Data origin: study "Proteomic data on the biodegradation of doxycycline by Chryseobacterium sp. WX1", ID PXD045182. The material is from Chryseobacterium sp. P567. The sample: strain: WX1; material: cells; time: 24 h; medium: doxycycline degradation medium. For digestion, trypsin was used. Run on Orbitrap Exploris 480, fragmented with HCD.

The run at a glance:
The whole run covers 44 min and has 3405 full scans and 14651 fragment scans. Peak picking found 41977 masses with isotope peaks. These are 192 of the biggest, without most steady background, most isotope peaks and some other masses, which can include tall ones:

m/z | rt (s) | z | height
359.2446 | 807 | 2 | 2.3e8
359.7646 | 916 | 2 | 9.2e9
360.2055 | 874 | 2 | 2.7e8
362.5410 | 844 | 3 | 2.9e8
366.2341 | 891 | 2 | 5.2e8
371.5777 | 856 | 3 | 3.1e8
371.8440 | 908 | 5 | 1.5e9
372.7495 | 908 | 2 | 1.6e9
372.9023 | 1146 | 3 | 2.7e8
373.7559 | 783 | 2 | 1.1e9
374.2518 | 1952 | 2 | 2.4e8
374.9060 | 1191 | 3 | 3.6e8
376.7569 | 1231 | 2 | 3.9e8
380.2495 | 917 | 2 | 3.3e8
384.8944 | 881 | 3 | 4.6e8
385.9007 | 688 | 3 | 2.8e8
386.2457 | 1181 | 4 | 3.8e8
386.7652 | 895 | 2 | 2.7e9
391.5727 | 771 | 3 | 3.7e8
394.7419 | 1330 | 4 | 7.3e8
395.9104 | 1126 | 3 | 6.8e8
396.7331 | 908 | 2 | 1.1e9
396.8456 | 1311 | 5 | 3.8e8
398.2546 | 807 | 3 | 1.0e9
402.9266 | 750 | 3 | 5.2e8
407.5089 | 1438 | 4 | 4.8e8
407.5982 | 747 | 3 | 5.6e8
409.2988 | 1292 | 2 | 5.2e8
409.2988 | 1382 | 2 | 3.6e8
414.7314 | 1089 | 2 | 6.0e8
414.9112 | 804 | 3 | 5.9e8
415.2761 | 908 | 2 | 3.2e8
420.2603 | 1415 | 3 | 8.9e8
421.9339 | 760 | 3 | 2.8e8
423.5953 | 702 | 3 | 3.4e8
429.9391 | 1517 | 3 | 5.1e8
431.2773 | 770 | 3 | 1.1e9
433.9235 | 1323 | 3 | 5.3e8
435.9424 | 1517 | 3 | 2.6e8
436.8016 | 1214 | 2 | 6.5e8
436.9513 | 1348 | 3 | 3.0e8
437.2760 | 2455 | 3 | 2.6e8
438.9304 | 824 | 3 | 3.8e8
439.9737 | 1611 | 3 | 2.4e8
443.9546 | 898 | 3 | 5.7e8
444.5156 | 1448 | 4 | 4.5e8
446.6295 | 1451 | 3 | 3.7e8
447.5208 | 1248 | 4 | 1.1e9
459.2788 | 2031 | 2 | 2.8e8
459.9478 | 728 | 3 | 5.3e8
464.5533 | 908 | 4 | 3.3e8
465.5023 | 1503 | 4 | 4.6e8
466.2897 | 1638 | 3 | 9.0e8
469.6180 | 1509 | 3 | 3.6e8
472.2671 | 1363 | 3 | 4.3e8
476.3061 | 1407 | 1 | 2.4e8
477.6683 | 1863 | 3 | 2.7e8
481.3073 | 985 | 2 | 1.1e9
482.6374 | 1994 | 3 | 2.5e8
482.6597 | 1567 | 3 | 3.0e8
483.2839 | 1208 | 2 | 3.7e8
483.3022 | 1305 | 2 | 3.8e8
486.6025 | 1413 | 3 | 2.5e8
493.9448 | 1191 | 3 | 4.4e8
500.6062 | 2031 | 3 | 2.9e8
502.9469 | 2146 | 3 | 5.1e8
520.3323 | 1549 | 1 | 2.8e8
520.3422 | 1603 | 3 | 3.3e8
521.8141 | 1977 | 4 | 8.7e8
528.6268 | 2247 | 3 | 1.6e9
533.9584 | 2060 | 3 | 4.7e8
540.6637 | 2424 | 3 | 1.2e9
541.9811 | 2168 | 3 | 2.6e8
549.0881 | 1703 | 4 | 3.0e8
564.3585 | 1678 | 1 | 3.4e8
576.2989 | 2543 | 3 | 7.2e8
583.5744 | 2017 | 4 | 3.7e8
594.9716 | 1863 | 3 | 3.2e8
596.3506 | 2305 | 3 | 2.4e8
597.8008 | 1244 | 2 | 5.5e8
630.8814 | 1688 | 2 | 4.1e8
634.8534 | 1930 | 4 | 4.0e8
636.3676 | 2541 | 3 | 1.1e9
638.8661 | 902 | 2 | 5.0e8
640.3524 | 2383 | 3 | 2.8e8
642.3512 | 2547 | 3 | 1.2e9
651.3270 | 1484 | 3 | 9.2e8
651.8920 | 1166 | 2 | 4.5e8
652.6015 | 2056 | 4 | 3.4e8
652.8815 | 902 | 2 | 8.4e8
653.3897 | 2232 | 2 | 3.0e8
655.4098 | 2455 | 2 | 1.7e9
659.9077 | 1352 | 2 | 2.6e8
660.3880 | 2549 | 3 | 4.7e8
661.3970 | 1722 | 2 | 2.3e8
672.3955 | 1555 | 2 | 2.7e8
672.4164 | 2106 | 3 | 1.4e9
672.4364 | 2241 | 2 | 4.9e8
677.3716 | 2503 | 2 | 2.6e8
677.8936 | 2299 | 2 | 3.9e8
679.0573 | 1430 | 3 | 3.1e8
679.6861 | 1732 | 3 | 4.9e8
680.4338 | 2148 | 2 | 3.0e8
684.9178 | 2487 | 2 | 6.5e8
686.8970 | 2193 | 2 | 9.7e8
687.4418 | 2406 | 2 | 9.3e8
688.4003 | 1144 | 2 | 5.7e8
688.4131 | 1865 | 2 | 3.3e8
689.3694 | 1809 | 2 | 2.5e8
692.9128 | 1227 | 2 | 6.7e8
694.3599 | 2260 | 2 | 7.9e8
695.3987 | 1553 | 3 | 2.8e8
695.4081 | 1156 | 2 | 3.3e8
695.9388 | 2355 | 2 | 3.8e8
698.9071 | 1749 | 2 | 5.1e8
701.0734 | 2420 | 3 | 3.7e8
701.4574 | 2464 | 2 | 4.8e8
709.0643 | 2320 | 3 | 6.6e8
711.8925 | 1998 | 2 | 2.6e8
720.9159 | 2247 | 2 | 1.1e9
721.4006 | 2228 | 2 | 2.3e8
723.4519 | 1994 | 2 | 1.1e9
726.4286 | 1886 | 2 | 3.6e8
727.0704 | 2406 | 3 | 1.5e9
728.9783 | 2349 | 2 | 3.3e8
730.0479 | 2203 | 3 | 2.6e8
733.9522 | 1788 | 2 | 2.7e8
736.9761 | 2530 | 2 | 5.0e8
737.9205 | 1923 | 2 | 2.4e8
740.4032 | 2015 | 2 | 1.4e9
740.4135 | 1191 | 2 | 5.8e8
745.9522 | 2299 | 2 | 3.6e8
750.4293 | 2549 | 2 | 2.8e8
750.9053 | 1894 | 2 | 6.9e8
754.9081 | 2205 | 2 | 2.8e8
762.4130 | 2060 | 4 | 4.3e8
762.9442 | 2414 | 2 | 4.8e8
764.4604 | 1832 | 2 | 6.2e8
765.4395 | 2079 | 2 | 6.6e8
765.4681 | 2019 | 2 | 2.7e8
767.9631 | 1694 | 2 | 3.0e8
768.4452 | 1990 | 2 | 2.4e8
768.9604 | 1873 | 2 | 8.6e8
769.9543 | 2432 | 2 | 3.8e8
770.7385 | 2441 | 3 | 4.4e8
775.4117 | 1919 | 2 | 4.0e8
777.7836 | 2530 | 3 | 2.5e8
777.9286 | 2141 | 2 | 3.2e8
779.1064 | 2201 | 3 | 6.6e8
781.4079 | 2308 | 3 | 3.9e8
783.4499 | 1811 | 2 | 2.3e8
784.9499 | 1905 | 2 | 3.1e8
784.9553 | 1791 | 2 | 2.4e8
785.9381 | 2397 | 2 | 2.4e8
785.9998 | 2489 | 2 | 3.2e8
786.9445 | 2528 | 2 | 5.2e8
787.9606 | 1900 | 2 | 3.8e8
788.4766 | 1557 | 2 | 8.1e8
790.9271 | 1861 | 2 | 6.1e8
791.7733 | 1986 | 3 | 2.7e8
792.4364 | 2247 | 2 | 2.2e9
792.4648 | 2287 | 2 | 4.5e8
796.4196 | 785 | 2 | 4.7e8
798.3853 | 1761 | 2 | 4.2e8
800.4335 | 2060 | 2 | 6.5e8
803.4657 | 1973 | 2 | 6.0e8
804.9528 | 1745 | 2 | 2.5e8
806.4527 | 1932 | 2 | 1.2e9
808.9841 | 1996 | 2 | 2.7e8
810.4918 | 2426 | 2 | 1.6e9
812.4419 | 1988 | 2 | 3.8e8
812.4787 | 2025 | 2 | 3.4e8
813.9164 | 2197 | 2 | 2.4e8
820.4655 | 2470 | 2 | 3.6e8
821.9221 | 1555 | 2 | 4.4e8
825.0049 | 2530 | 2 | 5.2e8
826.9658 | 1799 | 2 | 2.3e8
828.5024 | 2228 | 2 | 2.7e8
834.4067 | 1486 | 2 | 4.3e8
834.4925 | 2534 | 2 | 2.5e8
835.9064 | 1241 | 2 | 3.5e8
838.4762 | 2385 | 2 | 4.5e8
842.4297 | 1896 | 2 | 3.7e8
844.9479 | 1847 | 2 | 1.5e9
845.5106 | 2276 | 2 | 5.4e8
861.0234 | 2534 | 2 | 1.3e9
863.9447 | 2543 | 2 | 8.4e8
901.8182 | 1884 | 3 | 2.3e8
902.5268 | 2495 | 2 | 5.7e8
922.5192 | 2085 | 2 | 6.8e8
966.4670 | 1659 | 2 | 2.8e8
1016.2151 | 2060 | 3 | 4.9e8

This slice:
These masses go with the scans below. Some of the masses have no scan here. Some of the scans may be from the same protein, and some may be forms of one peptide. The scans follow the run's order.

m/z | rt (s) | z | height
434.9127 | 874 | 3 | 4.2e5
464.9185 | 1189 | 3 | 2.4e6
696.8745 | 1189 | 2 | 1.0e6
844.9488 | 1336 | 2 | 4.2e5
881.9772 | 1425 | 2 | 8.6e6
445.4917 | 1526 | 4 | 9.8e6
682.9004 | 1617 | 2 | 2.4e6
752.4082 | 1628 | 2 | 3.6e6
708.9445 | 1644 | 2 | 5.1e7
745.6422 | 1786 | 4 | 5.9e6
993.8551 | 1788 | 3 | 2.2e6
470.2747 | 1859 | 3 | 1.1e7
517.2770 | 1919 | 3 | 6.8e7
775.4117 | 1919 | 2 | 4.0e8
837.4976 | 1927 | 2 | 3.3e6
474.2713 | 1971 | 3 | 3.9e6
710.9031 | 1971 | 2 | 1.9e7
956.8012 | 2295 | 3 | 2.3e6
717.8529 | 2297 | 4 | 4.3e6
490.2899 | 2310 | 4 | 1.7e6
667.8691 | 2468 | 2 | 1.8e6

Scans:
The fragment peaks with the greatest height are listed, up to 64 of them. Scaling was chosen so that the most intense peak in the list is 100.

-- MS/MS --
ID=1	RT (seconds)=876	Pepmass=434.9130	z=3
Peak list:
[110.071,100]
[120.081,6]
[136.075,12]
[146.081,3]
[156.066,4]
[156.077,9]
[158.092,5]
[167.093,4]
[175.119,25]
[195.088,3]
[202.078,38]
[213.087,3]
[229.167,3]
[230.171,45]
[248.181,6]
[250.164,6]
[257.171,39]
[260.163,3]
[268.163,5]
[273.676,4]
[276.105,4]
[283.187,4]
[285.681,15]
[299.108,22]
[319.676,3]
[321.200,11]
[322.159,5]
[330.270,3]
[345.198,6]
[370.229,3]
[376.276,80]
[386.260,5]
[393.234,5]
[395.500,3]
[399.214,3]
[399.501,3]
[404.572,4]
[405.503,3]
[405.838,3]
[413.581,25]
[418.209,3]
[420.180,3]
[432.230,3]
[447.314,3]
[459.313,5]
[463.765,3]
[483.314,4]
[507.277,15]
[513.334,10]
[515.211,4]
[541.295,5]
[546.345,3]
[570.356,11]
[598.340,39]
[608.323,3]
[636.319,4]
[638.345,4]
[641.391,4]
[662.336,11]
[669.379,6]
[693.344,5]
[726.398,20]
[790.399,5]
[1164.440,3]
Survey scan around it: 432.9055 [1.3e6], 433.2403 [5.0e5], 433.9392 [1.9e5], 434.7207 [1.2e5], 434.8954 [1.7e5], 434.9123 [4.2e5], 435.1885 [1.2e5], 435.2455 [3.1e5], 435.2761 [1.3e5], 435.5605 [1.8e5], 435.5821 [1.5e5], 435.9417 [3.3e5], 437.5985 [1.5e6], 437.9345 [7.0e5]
Suggested sequence: (+229.16)-M(+15.99)GLDAGHK(+229.16) (confidence 95%)
Ion assignments:
immonium H	110.07
internal GH-CO	167.09
internal GH	195.09
cleaved tag	230.17
y(2)++	257.17
y(3)++	285.68
y(4)++	321.20
b(2)-CH4SO	370.23
y(1)	376.28
parent-CH4SO+++	413.58
y(7)++	463.77
b(3)-CH4SO	483.31
y(2)	513.33
y(3)	570.36
b(4)-CH4SO	598.34
y(4)	641.39
b(4)	662.34
b(5)-CH4SO	669.38
b(6)-CH4SO	726.40
b(6)	790.40

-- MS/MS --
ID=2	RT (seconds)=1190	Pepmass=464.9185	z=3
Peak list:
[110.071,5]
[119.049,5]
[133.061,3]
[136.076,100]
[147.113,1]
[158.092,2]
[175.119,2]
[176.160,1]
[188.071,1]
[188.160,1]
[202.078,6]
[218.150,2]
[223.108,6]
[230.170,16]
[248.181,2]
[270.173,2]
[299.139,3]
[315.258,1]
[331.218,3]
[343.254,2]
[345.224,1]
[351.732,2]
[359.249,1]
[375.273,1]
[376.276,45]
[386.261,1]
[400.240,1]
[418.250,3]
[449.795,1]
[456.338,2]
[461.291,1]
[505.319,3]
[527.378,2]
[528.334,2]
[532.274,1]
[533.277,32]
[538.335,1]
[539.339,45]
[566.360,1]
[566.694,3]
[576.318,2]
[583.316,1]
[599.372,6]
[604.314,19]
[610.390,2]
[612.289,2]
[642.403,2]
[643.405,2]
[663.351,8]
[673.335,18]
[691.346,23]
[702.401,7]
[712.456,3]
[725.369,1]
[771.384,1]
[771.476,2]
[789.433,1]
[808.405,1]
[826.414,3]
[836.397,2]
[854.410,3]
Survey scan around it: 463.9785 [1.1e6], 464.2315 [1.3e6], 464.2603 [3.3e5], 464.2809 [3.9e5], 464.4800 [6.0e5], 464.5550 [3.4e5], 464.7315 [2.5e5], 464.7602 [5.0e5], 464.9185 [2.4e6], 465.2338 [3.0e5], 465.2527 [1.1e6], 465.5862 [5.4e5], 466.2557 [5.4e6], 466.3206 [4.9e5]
Suggested sequence: (+229.16)-TSDASYYK(+229.16) (confidence 99%)
Ion assignments:
immonium Y	136.08
cleaved tag	230.17
y(2)++	270.17
b(1)	331.22
y(1)-NH3	359.25
y(1)	376.28
b(2)-H2O	400.24
b(2)	418.25
b(3)	533.28
y(2)	539.34
a(4)	576.32
b(4)	604.31
a(5)	663.35
b(5)-H2O	673.34
b(5)	691.35
y(3)	702.40
y(4)	789.43
a(6)	826.41
b(6)-H2O	836.40
b(6)	854.41

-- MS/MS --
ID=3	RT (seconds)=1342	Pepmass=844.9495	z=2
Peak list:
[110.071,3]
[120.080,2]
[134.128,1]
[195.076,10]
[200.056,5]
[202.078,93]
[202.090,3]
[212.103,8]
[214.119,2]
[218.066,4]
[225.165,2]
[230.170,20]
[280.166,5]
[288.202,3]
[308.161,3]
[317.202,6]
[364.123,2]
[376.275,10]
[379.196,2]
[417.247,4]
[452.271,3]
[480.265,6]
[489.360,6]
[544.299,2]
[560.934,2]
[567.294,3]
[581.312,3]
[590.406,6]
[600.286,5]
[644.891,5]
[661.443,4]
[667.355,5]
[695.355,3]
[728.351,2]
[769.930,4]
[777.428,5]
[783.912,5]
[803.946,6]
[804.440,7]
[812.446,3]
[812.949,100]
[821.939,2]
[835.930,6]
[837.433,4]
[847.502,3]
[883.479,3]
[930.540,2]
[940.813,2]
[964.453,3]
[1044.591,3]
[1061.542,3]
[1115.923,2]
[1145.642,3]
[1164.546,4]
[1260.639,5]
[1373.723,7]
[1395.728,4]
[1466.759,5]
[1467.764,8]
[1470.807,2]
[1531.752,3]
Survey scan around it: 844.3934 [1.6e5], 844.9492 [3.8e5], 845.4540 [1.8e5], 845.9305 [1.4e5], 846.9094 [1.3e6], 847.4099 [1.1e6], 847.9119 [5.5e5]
Suggested sequence: (+229.16)-SYTNM(+15.99)GEATLK(+229.16) (confidence 90%)
Ion assignments:
cleaved tag	230.17
b(1)	317.20
y(1)	376.28
a(2)	452.27
b(2)	480.27
y(2)	489.36
b(3)	581.31
y(3)	590.41
y(4)	661.44
b(4)	695.36
parent-CH4SO++	812.95
y(6)	847.50
y(7)-CH4SO	930.54
b(7)-CH4SO	964.45
y(8)-CH4SO	1044.59
y(9)-CH4SO	1145.64

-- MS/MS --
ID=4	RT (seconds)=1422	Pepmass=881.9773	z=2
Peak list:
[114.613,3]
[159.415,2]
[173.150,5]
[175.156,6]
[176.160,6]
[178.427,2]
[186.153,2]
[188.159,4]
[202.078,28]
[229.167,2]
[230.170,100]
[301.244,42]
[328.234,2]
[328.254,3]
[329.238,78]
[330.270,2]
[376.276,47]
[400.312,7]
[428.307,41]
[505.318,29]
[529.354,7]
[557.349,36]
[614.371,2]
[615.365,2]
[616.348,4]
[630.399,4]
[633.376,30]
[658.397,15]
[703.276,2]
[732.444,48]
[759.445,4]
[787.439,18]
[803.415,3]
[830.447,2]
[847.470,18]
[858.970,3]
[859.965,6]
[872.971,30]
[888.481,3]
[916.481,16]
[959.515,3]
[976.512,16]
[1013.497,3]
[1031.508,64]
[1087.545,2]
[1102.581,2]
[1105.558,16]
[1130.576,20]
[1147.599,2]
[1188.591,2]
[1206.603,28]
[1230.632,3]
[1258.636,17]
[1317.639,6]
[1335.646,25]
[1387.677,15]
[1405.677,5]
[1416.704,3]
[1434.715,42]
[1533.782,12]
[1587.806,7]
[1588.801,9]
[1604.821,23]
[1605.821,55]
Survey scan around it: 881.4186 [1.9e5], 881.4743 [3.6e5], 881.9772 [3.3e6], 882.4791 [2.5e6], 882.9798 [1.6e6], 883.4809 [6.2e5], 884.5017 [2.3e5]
Suggested sequence: (+229.16)-VVETEEDVQEK(+229.16) (confidence 99%)
Ion assignments:
cleaved tag	230.17
a(1)	301.24
b(1)	329.24
y(1)	376.28
a(2)	400.31
b(2)	428.31
y(2)	505.32
a(3)	529.35
b(3)	557.35
y(3)-H2O	615.37
y(3)-NH3	616.35
a(4)	630.40
y(3)	633.38
b(4)	658.40
y(4)	732.44
a(5)	759.45
b(5)	787.44
y(5)-NH3	830.45
y(5)	847.47
parent-H2O++	872.97
a(6)	888.48
b(6)	916.48
y(6)	976.51
b(7)-H2O	1013.50
b(7)	1031.51
y(7)-H2O	1087.55
a(8)	1102.58
y(7)	1105.56
b(8)	1130.58
y(8)-H2O	1188.59
y(8)	1206.60
a(9)	1230.63
b(9)	1258.64
y(9)-H2O	1317.64
y(9)	1335.65
b(10)	1387.68
y(10)-H2O	1416.70
y(10)	1434.72

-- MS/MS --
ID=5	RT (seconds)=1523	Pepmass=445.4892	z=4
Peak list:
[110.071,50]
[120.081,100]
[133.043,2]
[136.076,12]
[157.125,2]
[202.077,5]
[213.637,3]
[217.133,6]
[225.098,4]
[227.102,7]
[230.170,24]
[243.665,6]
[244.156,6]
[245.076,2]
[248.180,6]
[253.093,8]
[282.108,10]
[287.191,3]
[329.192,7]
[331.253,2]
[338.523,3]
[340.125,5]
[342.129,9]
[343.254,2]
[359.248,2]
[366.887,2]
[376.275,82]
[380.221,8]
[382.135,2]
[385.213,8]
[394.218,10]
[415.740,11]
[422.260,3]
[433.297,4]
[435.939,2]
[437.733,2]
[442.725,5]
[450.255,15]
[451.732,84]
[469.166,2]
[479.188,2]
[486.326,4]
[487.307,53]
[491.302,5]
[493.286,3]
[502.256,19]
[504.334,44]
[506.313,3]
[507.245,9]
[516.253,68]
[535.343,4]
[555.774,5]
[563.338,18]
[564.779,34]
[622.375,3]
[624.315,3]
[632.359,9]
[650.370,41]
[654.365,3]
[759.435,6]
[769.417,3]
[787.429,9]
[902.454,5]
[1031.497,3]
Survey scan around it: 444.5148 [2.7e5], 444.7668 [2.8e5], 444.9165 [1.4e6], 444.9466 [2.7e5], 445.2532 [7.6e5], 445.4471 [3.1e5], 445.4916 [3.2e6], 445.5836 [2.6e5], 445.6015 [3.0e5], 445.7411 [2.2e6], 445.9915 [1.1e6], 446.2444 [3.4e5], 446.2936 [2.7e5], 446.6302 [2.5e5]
Suggested sequence: (+229.16)-GYISHDEPFQK(+229.16) (confidence 90%)
Ion assignments:
immonium H	110.07
immonium F	120.08
immonium Y	136.08
internal SH	225.10
internal EP	227.10
cleaved tag	230.17
y(2)-NH3++	244.16
internal DE	245.08
internal HD	253.09
b(1)	287.19
internal SHD	340.13
internal DEP	342.13
y(1)-NH3	359.25
y(1)	376.28
internal HDE	382.14
b(5)-H2O++	385.21
b(5)++	394.22
a(2)	422.26
b(6)-H2O++	442.73
b(2)	450.26
b(6)++	451.73
internal SHDE	469.17
internal HDEP	479.19
y(2)-H2O	486.33
y(2)-NH3	487.31
y(2)	504.33
b(7)-H2O++	507.25
b(7)++	516.25
a(3)	535.34
b(8)-H2O++	555.77
b(3)	563.34
b(8)++	564.78
a(4)	622.38
b(4)-H2O	632.36
b(4)	650.37
a(5)	759.44
b(5)-H2O	769.42
b(5)	787.43
b(6)	902.45
b(7)	1031.50

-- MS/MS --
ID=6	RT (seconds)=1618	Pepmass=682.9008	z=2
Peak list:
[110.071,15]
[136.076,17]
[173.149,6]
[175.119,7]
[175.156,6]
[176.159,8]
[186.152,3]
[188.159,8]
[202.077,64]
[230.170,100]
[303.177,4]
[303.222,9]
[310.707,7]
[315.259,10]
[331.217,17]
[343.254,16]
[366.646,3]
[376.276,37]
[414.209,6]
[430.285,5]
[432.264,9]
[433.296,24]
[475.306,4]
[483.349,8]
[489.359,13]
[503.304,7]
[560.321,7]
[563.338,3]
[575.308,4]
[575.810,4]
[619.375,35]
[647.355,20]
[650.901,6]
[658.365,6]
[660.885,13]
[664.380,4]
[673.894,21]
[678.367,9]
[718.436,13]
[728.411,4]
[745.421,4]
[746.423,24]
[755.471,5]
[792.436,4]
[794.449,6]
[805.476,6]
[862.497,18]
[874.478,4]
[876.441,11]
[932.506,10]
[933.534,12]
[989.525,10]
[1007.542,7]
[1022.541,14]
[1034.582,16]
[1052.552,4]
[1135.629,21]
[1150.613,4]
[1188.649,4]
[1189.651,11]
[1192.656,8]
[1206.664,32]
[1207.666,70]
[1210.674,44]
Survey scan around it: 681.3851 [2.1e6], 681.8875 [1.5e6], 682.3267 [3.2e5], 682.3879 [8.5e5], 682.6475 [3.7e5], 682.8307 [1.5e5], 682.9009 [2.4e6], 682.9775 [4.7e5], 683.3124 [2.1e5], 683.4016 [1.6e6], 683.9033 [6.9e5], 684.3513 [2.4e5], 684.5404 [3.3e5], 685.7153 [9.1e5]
Suggested sequence: (+229.16)-TTAGSVWGK(+229.16) (confidence 99%)
Ion assignments:
cleaved tag	230.17
a(1)	303.22
b(1)	331.22
y(1)	376.28
b(2)	432.26
y(2)	433.30
a(3)	475.31
b(3)	503.30
b(4)	560.32
y(3)	619.38
b(5)	647.36
parent-H2O++	673.89
b(6)-H2O	728.41
b(6)	746.42
y(5)	805.48
y(6)	862.50
b(7)	932.51
y(7)	933.53
b(8)	989.53
y(8)	1034.58

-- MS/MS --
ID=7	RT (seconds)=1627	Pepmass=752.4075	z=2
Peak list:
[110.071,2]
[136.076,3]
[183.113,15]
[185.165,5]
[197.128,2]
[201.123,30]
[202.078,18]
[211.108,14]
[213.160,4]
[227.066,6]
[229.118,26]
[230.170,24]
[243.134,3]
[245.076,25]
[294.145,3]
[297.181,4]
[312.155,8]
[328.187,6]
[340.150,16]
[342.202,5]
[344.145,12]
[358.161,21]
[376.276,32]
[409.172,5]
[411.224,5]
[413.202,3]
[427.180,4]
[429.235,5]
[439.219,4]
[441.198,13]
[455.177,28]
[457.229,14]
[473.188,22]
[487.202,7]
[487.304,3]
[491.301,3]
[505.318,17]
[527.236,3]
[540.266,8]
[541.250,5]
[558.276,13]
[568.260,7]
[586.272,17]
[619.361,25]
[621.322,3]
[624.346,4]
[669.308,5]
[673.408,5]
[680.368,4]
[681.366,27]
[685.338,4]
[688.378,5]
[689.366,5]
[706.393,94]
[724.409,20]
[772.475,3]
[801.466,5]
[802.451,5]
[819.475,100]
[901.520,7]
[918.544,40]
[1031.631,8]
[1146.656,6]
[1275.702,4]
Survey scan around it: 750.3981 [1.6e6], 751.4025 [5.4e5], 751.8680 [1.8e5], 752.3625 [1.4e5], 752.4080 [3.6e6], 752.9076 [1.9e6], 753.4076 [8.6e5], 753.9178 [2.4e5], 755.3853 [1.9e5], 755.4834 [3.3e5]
Suggested sequence: EVEDLVISNEK(+229.16) (confidence 99%)
Ion assignments:
internal LV-CO	185.17
a(2)	201.12
b(2)-H2O	211.11
internal LV	213.16
internal ED-H2O	227.07
b(2)	229.12
cleaved tag	230.17
internal ED	245.08
internal DLV	328.19
b(3)-H2O	340.15
internal VED	344.15
b(3)	358.16
y(1)	376.28
b(4)-H2O	455.18
internal VEDL	457.23
b(4)	473.19
y(2)-H2O	487.30
y(2)	505.32
a(5)	558.28
b(5)-H2O	568.26
b(5)	586.27
y(3)	619.36
b(6)	685.34
y(4)-H2O	688.38
y(4)-NH3	689.37
y(4)	706.39
y(5)-H2O	801.47
y(5)-NH3	802.45
y(5)	819.48
y(6)-NH3	901.52
y(6)	918.54
y(7)	1031.63
y(8)	1146.66
y(9)	1275.70

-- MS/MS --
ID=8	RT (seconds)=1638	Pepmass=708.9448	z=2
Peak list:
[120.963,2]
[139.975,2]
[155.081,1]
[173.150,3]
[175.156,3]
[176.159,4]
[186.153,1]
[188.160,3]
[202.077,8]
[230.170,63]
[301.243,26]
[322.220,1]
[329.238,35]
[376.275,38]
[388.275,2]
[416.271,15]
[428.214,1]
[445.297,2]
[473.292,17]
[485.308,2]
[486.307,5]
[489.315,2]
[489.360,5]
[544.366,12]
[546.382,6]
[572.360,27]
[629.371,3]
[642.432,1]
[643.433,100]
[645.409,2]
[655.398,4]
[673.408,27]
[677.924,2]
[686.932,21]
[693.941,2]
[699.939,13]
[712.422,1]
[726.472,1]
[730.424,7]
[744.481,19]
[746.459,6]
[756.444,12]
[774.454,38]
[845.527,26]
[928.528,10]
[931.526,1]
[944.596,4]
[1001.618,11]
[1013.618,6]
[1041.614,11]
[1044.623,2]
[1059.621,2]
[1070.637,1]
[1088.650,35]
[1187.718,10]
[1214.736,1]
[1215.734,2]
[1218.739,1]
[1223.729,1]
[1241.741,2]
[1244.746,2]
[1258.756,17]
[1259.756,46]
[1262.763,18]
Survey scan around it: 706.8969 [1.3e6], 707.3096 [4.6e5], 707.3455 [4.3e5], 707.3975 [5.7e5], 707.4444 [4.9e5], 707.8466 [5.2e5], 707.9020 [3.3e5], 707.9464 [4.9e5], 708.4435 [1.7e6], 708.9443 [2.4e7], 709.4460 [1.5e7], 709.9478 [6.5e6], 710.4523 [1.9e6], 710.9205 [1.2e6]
Suggested sequence: (+229.16)-VSGVTTPGIK(+229.16) (confidence 99%)
Ion assignments:
internal PG	155.08
cleaved tag	230.17
a(1)	301.24
b(1)	329.24
y(1)	376.28
a(2)	388.28
b(2)	416.27
a(3)	445.30
b(3)	473.29
y(2)	489.36
a(4)	544.37
y(3)	546.38
b(4)	572.36
y(4)	643.43
a(5)	645.41
b(5)-H2O	655.40
b(5)	673.41
parent-H2O++	699.94
y(5)-H2O	726.47
y(5)	744.48
a(6)	746.46
b(6)-H2O	756.44
b(6)	774.45
y(6)	845.53
b(8)	928.53
y(7)	944.60
y(8)	1001.62
a(9)	1013.62
b(9)	1041.61
y(9)-H2O	1070.64
y(9)	1088.65

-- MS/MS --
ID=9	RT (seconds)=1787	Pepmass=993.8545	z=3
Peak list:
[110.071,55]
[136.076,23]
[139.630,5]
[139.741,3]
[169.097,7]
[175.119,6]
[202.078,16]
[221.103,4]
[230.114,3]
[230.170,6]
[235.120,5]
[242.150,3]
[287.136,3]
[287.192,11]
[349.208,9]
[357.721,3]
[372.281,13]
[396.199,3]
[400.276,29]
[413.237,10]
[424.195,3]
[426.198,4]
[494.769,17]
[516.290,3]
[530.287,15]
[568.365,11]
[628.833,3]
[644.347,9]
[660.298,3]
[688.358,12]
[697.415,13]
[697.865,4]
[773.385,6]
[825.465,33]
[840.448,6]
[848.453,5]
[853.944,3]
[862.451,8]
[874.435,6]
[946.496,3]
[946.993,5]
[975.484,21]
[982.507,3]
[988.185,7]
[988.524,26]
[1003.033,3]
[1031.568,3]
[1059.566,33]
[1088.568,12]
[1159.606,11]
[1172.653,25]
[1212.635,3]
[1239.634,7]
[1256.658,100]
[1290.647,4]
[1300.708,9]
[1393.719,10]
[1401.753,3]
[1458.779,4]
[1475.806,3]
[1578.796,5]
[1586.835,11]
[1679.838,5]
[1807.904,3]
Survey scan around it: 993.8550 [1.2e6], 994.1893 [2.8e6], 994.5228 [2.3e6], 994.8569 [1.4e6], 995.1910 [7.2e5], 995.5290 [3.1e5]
Suggested sequence: (+229.16)-GLPAEQYAIQTGQHPAITTEQNINR (confidence 99%)
Ion assignments:
immonium H	110.07
immonium Y	136.08
internal PA	169.10
y(1)	175.12
internal QT	230.11
cleaved tag	230.17
internal HP	235.12
internal IQ	242.15
internal QTG	287.14
b(1)	287.19
a(2)	372.28
b(2)	400.28
internal TGQH	424.20
internal PAEQ	426.20
y(4)	516.29
b(4)	568.37
y(11)++	628.83
y(5)	644.35
internal PAEQYA	660.30
y(12)-H2O++	688.36
y(6)	773.39
b(6)	825.47
b(14)-NH3++	853.94
b(14)++	862.45
y(7)	874.44
b(16)++	946.50
b(16)++ M+1	946.99
y(8)	975.48
parent-NH3+++	988.19
b(7)	988.52
b(17)++	1003.03
a(8)	1031.57
b(8)	1059.57
y(9)	1088.57
y(10)	1159.61
b(9)	1172.65
y(11)-NH3	1239.63
y(11)	1256.66
y(23)++	1290.65
b(10)	1300.71
y(12)	1393.72
b(11)	1401.75
b(12)	1458.78
y(14)	1578.80
b(13)	1586.84
y(15)	1679.84
y(16)	1807.90

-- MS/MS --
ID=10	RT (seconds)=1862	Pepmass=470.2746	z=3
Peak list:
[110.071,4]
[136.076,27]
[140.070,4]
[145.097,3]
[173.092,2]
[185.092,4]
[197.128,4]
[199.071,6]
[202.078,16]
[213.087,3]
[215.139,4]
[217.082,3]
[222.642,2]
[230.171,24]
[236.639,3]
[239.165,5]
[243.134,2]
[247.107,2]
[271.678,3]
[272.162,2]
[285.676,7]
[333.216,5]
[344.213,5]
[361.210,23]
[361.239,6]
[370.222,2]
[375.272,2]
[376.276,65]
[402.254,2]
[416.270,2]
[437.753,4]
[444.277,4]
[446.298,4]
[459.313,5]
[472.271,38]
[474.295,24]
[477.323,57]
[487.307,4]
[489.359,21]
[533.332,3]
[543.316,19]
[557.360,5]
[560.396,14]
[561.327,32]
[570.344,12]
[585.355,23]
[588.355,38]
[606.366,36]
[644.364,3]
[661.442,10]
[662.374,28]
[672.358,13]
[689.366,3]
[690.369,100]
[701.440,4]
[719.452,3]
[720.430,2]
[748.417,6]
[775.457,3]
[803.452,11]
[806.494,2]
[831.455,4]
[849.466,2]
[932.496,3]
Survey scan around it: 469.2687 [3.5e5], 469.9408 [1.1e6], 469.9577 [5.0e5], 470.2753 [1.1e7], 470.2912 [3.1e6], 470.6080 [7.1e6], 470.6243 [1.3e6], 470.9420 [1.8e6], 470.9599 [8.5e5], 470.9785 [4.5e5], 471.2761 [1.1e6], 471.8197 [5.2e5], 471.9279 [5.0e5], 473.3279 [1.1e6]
Suggested sequence: (+229.16)-MISEIETK(+229.16) (confidence 99%)
Ion assignments:
internal SE-H2O	199.07
internal EI-CO	215.14
internal SE	217.08
cleaved tag	230.17
y(2)++	239.17
internal EI	243.13
a(1)	333.22
b(1)	361.21
y(1)	376.28
a(2)	446.30
y(2)-H2O	459.31
b(2)	474.30
y(2)	477.32
a(3)	533.33
b(3)-H2O	543.32
b(3)	561.33
y(3)-H2O	588.36
y(3)	606.37
a(4)	662.37
b(4)-H2O	672.36
b(4)	690.37
y(4)-H2O	701.44
y(4)	719.45
a(5)	775.46
b(5)	803.45
b(6)	932.50
Probably co-isolated: (+229.16)-NQLYTALK(+229.16)/3 at m/z 470.29, with b(2) 472.27, y(2) 489.36, y(3) 560.40, b(3) 585.36, y(4) 661.44, b(4) 748.42, b(5) 849.47

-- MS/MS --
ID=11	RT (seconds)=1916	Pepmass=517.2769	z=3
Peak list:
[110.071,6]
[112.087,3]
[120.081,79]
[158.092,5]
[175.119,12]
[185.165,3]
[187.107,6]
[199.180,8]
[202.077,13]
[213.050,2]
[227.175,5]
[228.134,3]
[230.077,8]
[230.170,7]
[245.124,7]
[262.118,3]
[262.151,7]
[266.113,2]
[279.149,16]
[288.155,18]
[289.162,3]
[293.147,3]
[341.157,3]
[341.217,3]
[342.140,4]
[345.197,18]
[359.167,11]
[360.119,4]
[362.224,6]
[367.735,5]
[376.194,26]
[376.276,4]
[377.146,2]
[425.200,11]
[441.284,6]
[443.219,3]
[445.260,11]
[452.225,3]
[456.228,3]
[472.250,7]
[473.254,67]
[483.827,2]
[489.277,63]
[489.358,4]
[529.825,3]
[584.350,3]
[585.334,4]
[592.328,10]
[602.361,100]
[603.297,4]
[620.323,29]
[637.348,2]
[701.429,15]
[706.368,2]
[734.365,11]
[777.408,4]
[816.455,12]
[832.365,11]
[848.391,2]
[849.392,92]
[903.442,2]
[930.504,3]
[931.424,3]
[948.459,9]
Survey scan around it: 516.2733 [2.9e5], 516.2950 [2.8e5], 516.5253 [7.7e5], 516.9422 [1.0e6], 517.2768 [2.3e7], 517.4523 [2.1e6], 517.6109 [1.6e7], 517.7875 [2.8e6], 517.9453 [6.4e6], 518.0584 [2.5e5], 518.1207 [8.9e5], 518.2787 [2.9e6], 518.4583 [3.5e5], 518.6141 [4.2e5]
Suggested sequence: (+229.16)-DQFNDVLLNSR (confidence 99%)
Ion assignments:
immonium R-NH3	112.09
immonium F	120.08
y(1)-NH3	158.09
y(1)	175.12
internal LL-CO	199.18
internal LL	227.18
internal LN	228.13
internal ND	230.08
cleaved tag	230.17
y(2)-NH3	245.12
internal FN	262.12
y(2)	262.15
internal LLN	341.22
b(1)	345.20
y(3)-NH3	359.17
y(3)	376.19
internal FND	377.15
a(2)	445.26
b(2)-NH3	456.23
y(4)-NH3	472.25
b(2)	473.25
y(4)	489.28
y(5)-H2O	584.35
y(5)-NH3	585.33
a(3)	592.33
y(5)	602.36
b(3)-NH3	603.30
b(3)	620.32
y(6)	701.43
a(4)	706.37
b(4)	734.37
y(7)	816.46
b(5)-NH3	832.37
b(5)	849.39
y(8)	930.50
b(6)	948.46

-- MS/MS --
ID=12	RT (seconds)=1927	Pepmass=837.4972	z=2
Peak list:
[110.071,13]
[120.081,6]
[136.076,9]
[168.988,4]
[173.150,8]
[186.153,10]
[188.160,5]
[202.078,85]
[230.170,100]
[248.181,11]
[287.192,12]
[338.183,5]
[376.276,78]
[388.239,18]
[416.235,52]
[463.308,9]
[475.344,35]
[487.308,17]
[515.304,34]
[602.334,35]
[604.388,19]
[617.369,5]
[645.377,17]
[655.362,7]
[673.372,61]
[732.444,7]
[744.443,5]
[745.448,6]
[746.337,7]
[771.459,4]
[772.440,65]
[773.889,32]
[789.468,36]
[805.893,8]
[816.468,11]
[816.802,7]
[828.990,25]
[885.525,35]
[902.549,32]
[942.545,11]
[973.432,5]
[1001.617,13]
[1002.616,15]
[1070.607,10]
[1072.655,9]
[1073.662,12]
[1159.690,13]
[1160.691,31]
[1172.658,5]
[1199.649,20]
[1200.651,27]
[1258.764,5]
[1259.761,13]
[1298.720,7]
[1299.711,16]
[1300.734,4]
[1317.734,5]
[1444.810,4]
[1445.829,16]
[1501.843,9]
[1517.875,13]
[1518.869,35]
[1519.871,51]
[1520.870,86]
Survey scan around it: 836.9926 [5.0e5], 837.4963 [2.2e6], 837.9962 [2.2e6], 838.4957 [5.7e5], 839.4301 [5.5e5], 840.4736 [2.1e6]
Suggested sequence: (+229.16)-GEVSAVLGQEVK(+229.16) (confidence 99%)
Ion assignments:
cleaved tag	230.17
b(1)	287.19
y(1)	376.28
a(2)	388.24
b(2)	416.24
y(2)	475.34
a(3)	487.31
b(3)	515.30
b(4)	602.33
y(3)	604.39
a(5)	645.38
b(5)-H2O	655.36
b(5)	673.37
y(4)	732.44
a(6)	744.44
y(5)-H2O	771.46
b(6)	772.44
y(5)	789.47
parent-NH3++	828.99
b(7)	885.53
y(6)	902.55
b(8)	942.55
y(7)	1001.62
y(7) M+1	1002.62
b(9)	1070.61
y(8)	1072.66
y(9)	1159.69
b(10)	1199.65
b(10) M+1	1200.65
y(10)	1258.76
b(11)	1298.72

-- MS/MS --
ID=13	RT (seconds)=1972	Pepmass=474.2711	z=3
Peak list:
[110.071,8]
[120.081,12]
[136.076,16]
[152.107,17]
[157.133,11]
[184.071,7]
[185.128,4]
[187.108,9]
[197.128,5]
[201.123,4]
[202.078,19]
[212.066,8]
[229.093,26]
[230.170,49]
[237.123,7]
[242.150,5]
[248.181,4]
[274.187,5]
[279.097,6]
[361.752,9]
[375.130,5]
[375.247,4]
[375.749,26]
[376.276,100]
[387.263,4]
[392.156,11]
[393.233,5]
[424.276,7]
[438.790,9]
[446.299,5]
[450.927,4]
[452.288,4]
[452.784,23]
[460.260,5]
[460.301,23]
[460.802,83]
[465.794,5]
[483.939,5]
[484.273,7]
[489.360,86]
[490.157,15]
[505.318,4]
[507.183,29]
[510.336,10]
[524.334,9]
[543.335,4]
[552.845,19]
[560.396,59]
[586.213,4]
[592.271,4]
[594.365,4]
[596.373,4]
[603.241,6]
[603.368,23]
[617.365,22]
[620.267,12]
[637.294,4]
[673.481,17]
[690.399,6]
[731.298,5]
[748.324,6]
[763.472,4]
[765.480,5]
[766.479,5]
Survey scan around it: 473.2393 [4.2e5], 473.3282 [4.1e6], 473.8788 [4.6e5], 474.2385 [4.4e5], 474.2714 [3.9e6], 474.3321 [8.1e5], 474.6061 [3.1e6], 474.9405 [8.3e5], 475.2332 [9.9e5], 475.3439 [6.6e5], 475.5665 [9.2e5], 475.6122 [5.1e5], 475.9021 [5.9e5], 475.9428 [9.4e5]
Suggested sequence: NNYDLQIALK(+229.16) (confidence 99%)
Ion assignments:
immonium Y	136.08
internal IA-CO	157.13
internal IA	185.13
b(2)-NH3	212.07
b(2)	229.09
cleaved tag	230.17
internal LQ	242.15
internal YD	279.10
b(3)-NH3	375.13
y(1)	376.28
b(3)	392.16
y(2)	489.36
b(4)-NH3	490.16
b(4)	507.18
y(3)	560.40
a(5)	592.27
b(5)-NH3	603.24
b(5)	620.27
y(4)	673.48
b(6)-NH3	731.30
b(6)	748.32

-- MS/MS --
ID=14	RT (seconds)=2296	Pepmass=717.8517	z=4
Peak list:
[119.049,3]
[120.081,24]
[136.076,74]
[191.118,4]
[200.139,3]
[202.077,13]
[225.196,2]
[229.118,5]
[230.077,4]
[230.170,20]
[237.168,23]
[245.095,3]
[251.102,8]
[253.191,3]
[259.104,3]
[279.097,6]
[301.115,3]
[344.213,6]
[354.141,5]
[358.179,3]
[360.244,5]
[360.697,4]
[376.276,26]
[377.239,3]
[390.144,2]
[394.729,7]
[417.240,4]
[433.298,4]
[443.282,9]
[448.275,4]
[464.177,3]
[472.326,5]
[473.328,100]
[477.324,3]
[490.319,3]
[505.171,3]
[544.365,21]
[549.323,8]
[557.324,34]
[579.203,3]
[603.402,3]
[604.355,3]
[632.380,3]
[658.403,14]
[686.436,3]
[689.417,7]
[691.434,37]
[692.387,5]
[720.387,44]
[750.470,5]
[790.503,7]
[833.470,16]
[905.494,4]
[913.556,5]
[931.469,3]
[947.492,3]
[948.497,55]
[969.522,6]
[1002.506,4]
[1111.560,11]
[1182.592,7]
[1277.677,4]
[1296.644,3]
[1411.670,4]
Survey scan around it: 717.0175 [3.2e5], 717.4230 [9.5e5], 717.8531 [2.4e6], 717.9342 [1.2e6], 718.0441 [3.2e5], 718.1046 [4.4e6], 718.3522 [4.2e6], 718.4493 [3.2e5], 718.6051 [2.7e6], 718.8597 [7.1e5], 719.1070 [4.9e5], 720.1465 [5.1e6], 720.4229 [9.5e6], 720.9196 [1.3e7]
Suggested sequence: (+229.16)-NVNYIDYANDYDSGNMVFAPK(+229.16) (confidence 99%)
Ion assignments:
immonium F	120.08
immonium Y	136.08
internal ID	229.12
internal ND	230.08
cleaved tag	230.17
y(2)++	237.17
internal DY-CO	251.10
internal SGN	259.10
internal DY	279.10
internal AND	301.12
b(1)	344.21
y(1)	376.28
internal SGNM	390.14
b(2)	443.28
internal DYAN	464.18
y(2)	473.33
y(3)	544.37
b(3)	557.32
y(4)	691.43
a(4)	692.39
b(4)	720.39
y(5)	790.50
b(5)	833.47
b(6)-NH3	931.47
b(6)	948.50
b(7)	1111.56
b(8)	1182.59
b(9)	1296.64
b(10)	1411.67

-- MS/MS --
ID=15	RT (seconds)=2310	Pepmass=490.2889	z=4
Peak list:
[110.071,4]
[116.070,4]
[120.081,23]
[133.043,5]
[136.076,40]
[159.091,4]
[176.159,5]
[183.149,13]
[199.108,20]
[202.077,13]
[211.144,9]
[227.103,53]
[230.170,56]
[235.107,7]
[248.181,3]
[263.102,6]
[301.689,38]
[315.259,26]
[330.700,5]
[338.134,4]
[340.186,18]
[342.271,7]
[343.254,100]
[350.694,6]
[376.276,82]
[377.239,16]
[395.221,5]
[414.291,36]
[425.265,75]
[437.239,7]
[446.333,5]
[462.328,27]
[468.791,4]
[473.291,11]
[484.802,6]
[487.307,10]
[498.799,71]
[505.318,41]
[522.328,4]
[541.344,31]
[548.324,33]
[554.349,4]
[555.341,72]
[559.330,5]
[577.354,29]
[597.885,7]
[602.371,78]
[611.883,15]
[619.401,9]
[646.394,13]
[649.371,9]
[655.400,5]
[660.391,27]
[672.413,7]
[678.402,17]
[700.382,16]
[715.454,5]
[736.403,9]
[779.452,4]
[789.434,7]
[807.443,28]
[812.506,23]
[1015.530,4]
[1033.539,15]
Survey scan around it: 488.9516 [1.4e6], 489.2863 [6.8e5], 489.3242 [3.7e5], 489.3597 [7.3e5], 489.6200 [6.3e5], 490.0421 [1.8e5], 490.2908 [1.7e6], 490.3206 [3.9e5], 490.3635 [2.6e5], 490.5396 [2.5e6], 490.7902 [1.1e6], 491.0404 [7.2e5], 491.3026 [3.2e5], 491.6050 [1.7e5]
Suggested sequence: (+229.16)-LAYTEPELPLPEK(+229.16) (confidence 99%)
Ion assignments:
immonium Y	136.08
internal LP-CO	183.15
internal EP-CO	199.11
internal LP	211.14
internal EP	227.10
cleaved tag	230.17
internal AY	235.11
y(3)++	301.69
a(1)	315.26
internal PEL	340.19
b(1)	343.25
y(1)	376.28
b(2)	414.29
internal PELP	437.24
y(2)-H2O	487.31
y(2)	505.32
b(3)	577.35
y(3)	602.37
b(4)-H2O	660.39
b(4)	678.40
y(4)	715.45
a(5)	779.45
b(5)-H2O	789.43
b(5)	807.44
y(5)	812.51
b(7)-H2O	1015.53
b(7)	1033.54

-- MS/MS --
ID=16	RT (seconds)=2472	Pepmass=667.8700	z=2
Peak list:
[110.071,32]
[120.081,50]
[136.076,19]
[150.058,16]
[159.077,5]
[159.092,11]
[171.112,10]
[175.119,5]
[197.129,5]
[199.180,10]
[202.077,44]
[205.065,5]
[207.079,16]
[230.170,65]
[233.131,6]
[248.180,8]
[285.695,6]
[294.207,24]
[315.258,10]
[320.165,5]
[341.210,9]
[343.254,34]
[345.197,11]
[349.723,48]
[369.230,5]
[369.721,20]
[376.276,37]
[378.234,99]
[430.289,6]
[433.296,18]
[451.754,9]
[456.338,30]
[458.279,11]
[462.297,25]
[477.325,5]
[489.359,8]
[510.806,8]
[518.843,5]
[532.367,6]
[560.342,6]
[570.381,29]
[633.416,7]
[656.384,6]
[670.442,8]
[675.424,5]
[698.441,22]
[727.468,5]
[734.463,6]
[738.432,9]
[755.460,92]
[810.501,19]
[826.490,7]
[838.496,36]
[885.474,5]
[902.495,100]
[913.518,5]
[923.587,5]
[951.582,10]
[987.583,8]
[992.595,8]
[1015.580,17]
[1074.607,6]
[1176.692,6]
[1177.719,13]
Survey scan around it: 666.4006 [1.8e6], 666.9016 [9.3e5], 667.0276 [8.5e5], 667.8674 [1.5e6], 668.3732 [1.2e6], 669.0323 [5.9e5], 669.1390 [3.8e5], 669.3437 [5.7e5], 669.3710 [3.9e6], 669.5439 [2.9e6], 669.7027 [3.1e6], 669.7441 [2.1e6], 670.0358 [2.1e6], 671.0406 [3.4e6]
Suggested sequence: (+229.16)-LINQGM(+15.99)ILGM (confidence 99%)
Ion assignments:
y(1)	150.06
y(2)	207.08
cleaved tag	230.17
a(1)	315.26
y(3)	320.17
b(1)	343.25
b(2)	456.34
b(3)	570.38
a(4)	670.44
b(4)	698.44
a(5)	727.47
b(5)-NH3	738.43
b(5)	755.46
b(6)-CH4SO	838.50
b(6)-NH3	885.47
b(6)	902.50
b(7)-CH4SO	951.58
a(7)	987.58
b(7)	1015.58

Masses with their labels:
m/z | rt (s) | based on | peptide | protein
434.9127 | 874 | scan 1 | (+229.16)-M(+15.99)GLDAGHK(+229.16) | pgk
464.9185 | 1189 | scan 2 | (+229.16)-TSDASYYK(+229.16) | leuS
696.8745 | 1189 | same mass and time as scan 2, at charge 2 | (+229.16)-TSDASYYK(+229.16) | leuS
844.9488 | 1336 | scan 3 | (+229.16)-SYTNM(+15.99)GEATLK(+229.16) | Carboxypeptidase regulatory-like domain-containing protein (A0A411DRC8)
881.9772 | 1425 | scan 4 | (+229.16)-VVETEEDVQEK(+229.16) | leuS
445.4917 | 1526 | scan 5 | (+229.16)-GYISHDEPFQK(+229.16) | leuS
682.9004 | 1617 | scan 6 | (+229.16)-TTAGSVWGK(+229.16) | Carboxypeptidase regulatory-like domain-containing protein (A0A411DRC8)
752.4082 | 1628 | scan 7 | EVEDLVISNEK(+229.16) | leuS
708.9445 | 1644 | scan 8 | (+229.16)-VSGVTTPGIK(+229.16) | Carboxypeptidase regulatory-like domain-containing protein (A0A411DRC8)
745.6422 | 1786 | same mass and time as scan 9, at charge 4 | (+229.16)-GLPAEQYAIQTGQHPAITTEQNINR | leuS
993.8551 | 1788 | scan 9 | (+229.16)-GLPAEQYAIQTGQHPAITTEQNINR | leuS
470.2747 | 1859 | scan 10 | (+229.16)-MISEIETK(+229.16) | leuS
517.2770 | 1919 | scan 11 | (+229.16)-DQFNDVLLNSR | pgk
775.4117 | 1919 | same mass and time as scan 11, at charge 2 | (+229.16)-DQFNDVLLNSR | pgk
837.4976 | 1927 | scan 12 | (+229.16)-GEVSAVLGQEVK(+229.16) | a variant or close relative of pgk
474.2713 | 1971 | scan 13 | NNYDLQIALK(+229.16) | Efflux transporter outer membrane subunit (A0A411DKA8)
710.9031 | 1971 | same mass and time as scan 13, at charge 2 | NNYDLQIALK(+229.16) | Efflux transporter outer membrane subunit (A0A411DKA8)
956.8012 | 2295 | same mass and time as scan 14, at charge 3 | (+229.16)-NVNYIDYANDYDSGNMVFAPK(+229.16) | Carboxypeptidase regulatory-like domain-containing protein (A0A411DRC8)
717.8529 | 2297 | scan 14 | (+229.16)-NVNYIDYANDYDSGNMVFAPK(+229.16) | Carboxypeptidase regulatory-like domain-containing protein (A0A411DRC8)
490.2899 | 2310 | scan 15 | (+229.16)-LAYTEPELPLPEK(+229.16) | Efflux transporter outer membrane subunit (A0A411DKA8)
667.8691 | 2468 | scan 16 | (+229.16)-LINQGM(+15.99)ILGM | leuS

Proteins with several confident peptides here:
- Scans 1, 11 and 12: 3 peptides of Phosphoglycerate kinase (pgk, A0A411DS32, Chryseobacterium indologenes) or of its close relatives.
- Scans 2, 4, 5, 7, 9, 10 and 16: 7 peptides of Leucine--tRNA ligase (leuS, A0A411DI35, Chryseobacterium indologenes). These scans cover residues 82-106, 126-133, 416-426, 453-460, 619-639 and 902-912 of its 937 residues.
- Scans 3, 6, 8 and 14: 4 peptides of Carboxypeptidase regulatory-like domain-containing protein (EU348_17620, A0A411DRC8, Chryseobacterium indologenes). These scans cover residues 521-529, 648-657, 788-798 and 921-941 of its 958 residues.
- Scans 13 and 15: 2 peptides of Efflux transporter outer membrane subunit (EU348_06055, A0A411DKA8, Chryseobacterium indologenes). These scans cover residues 24-36 and 72-81 of its 470 residues.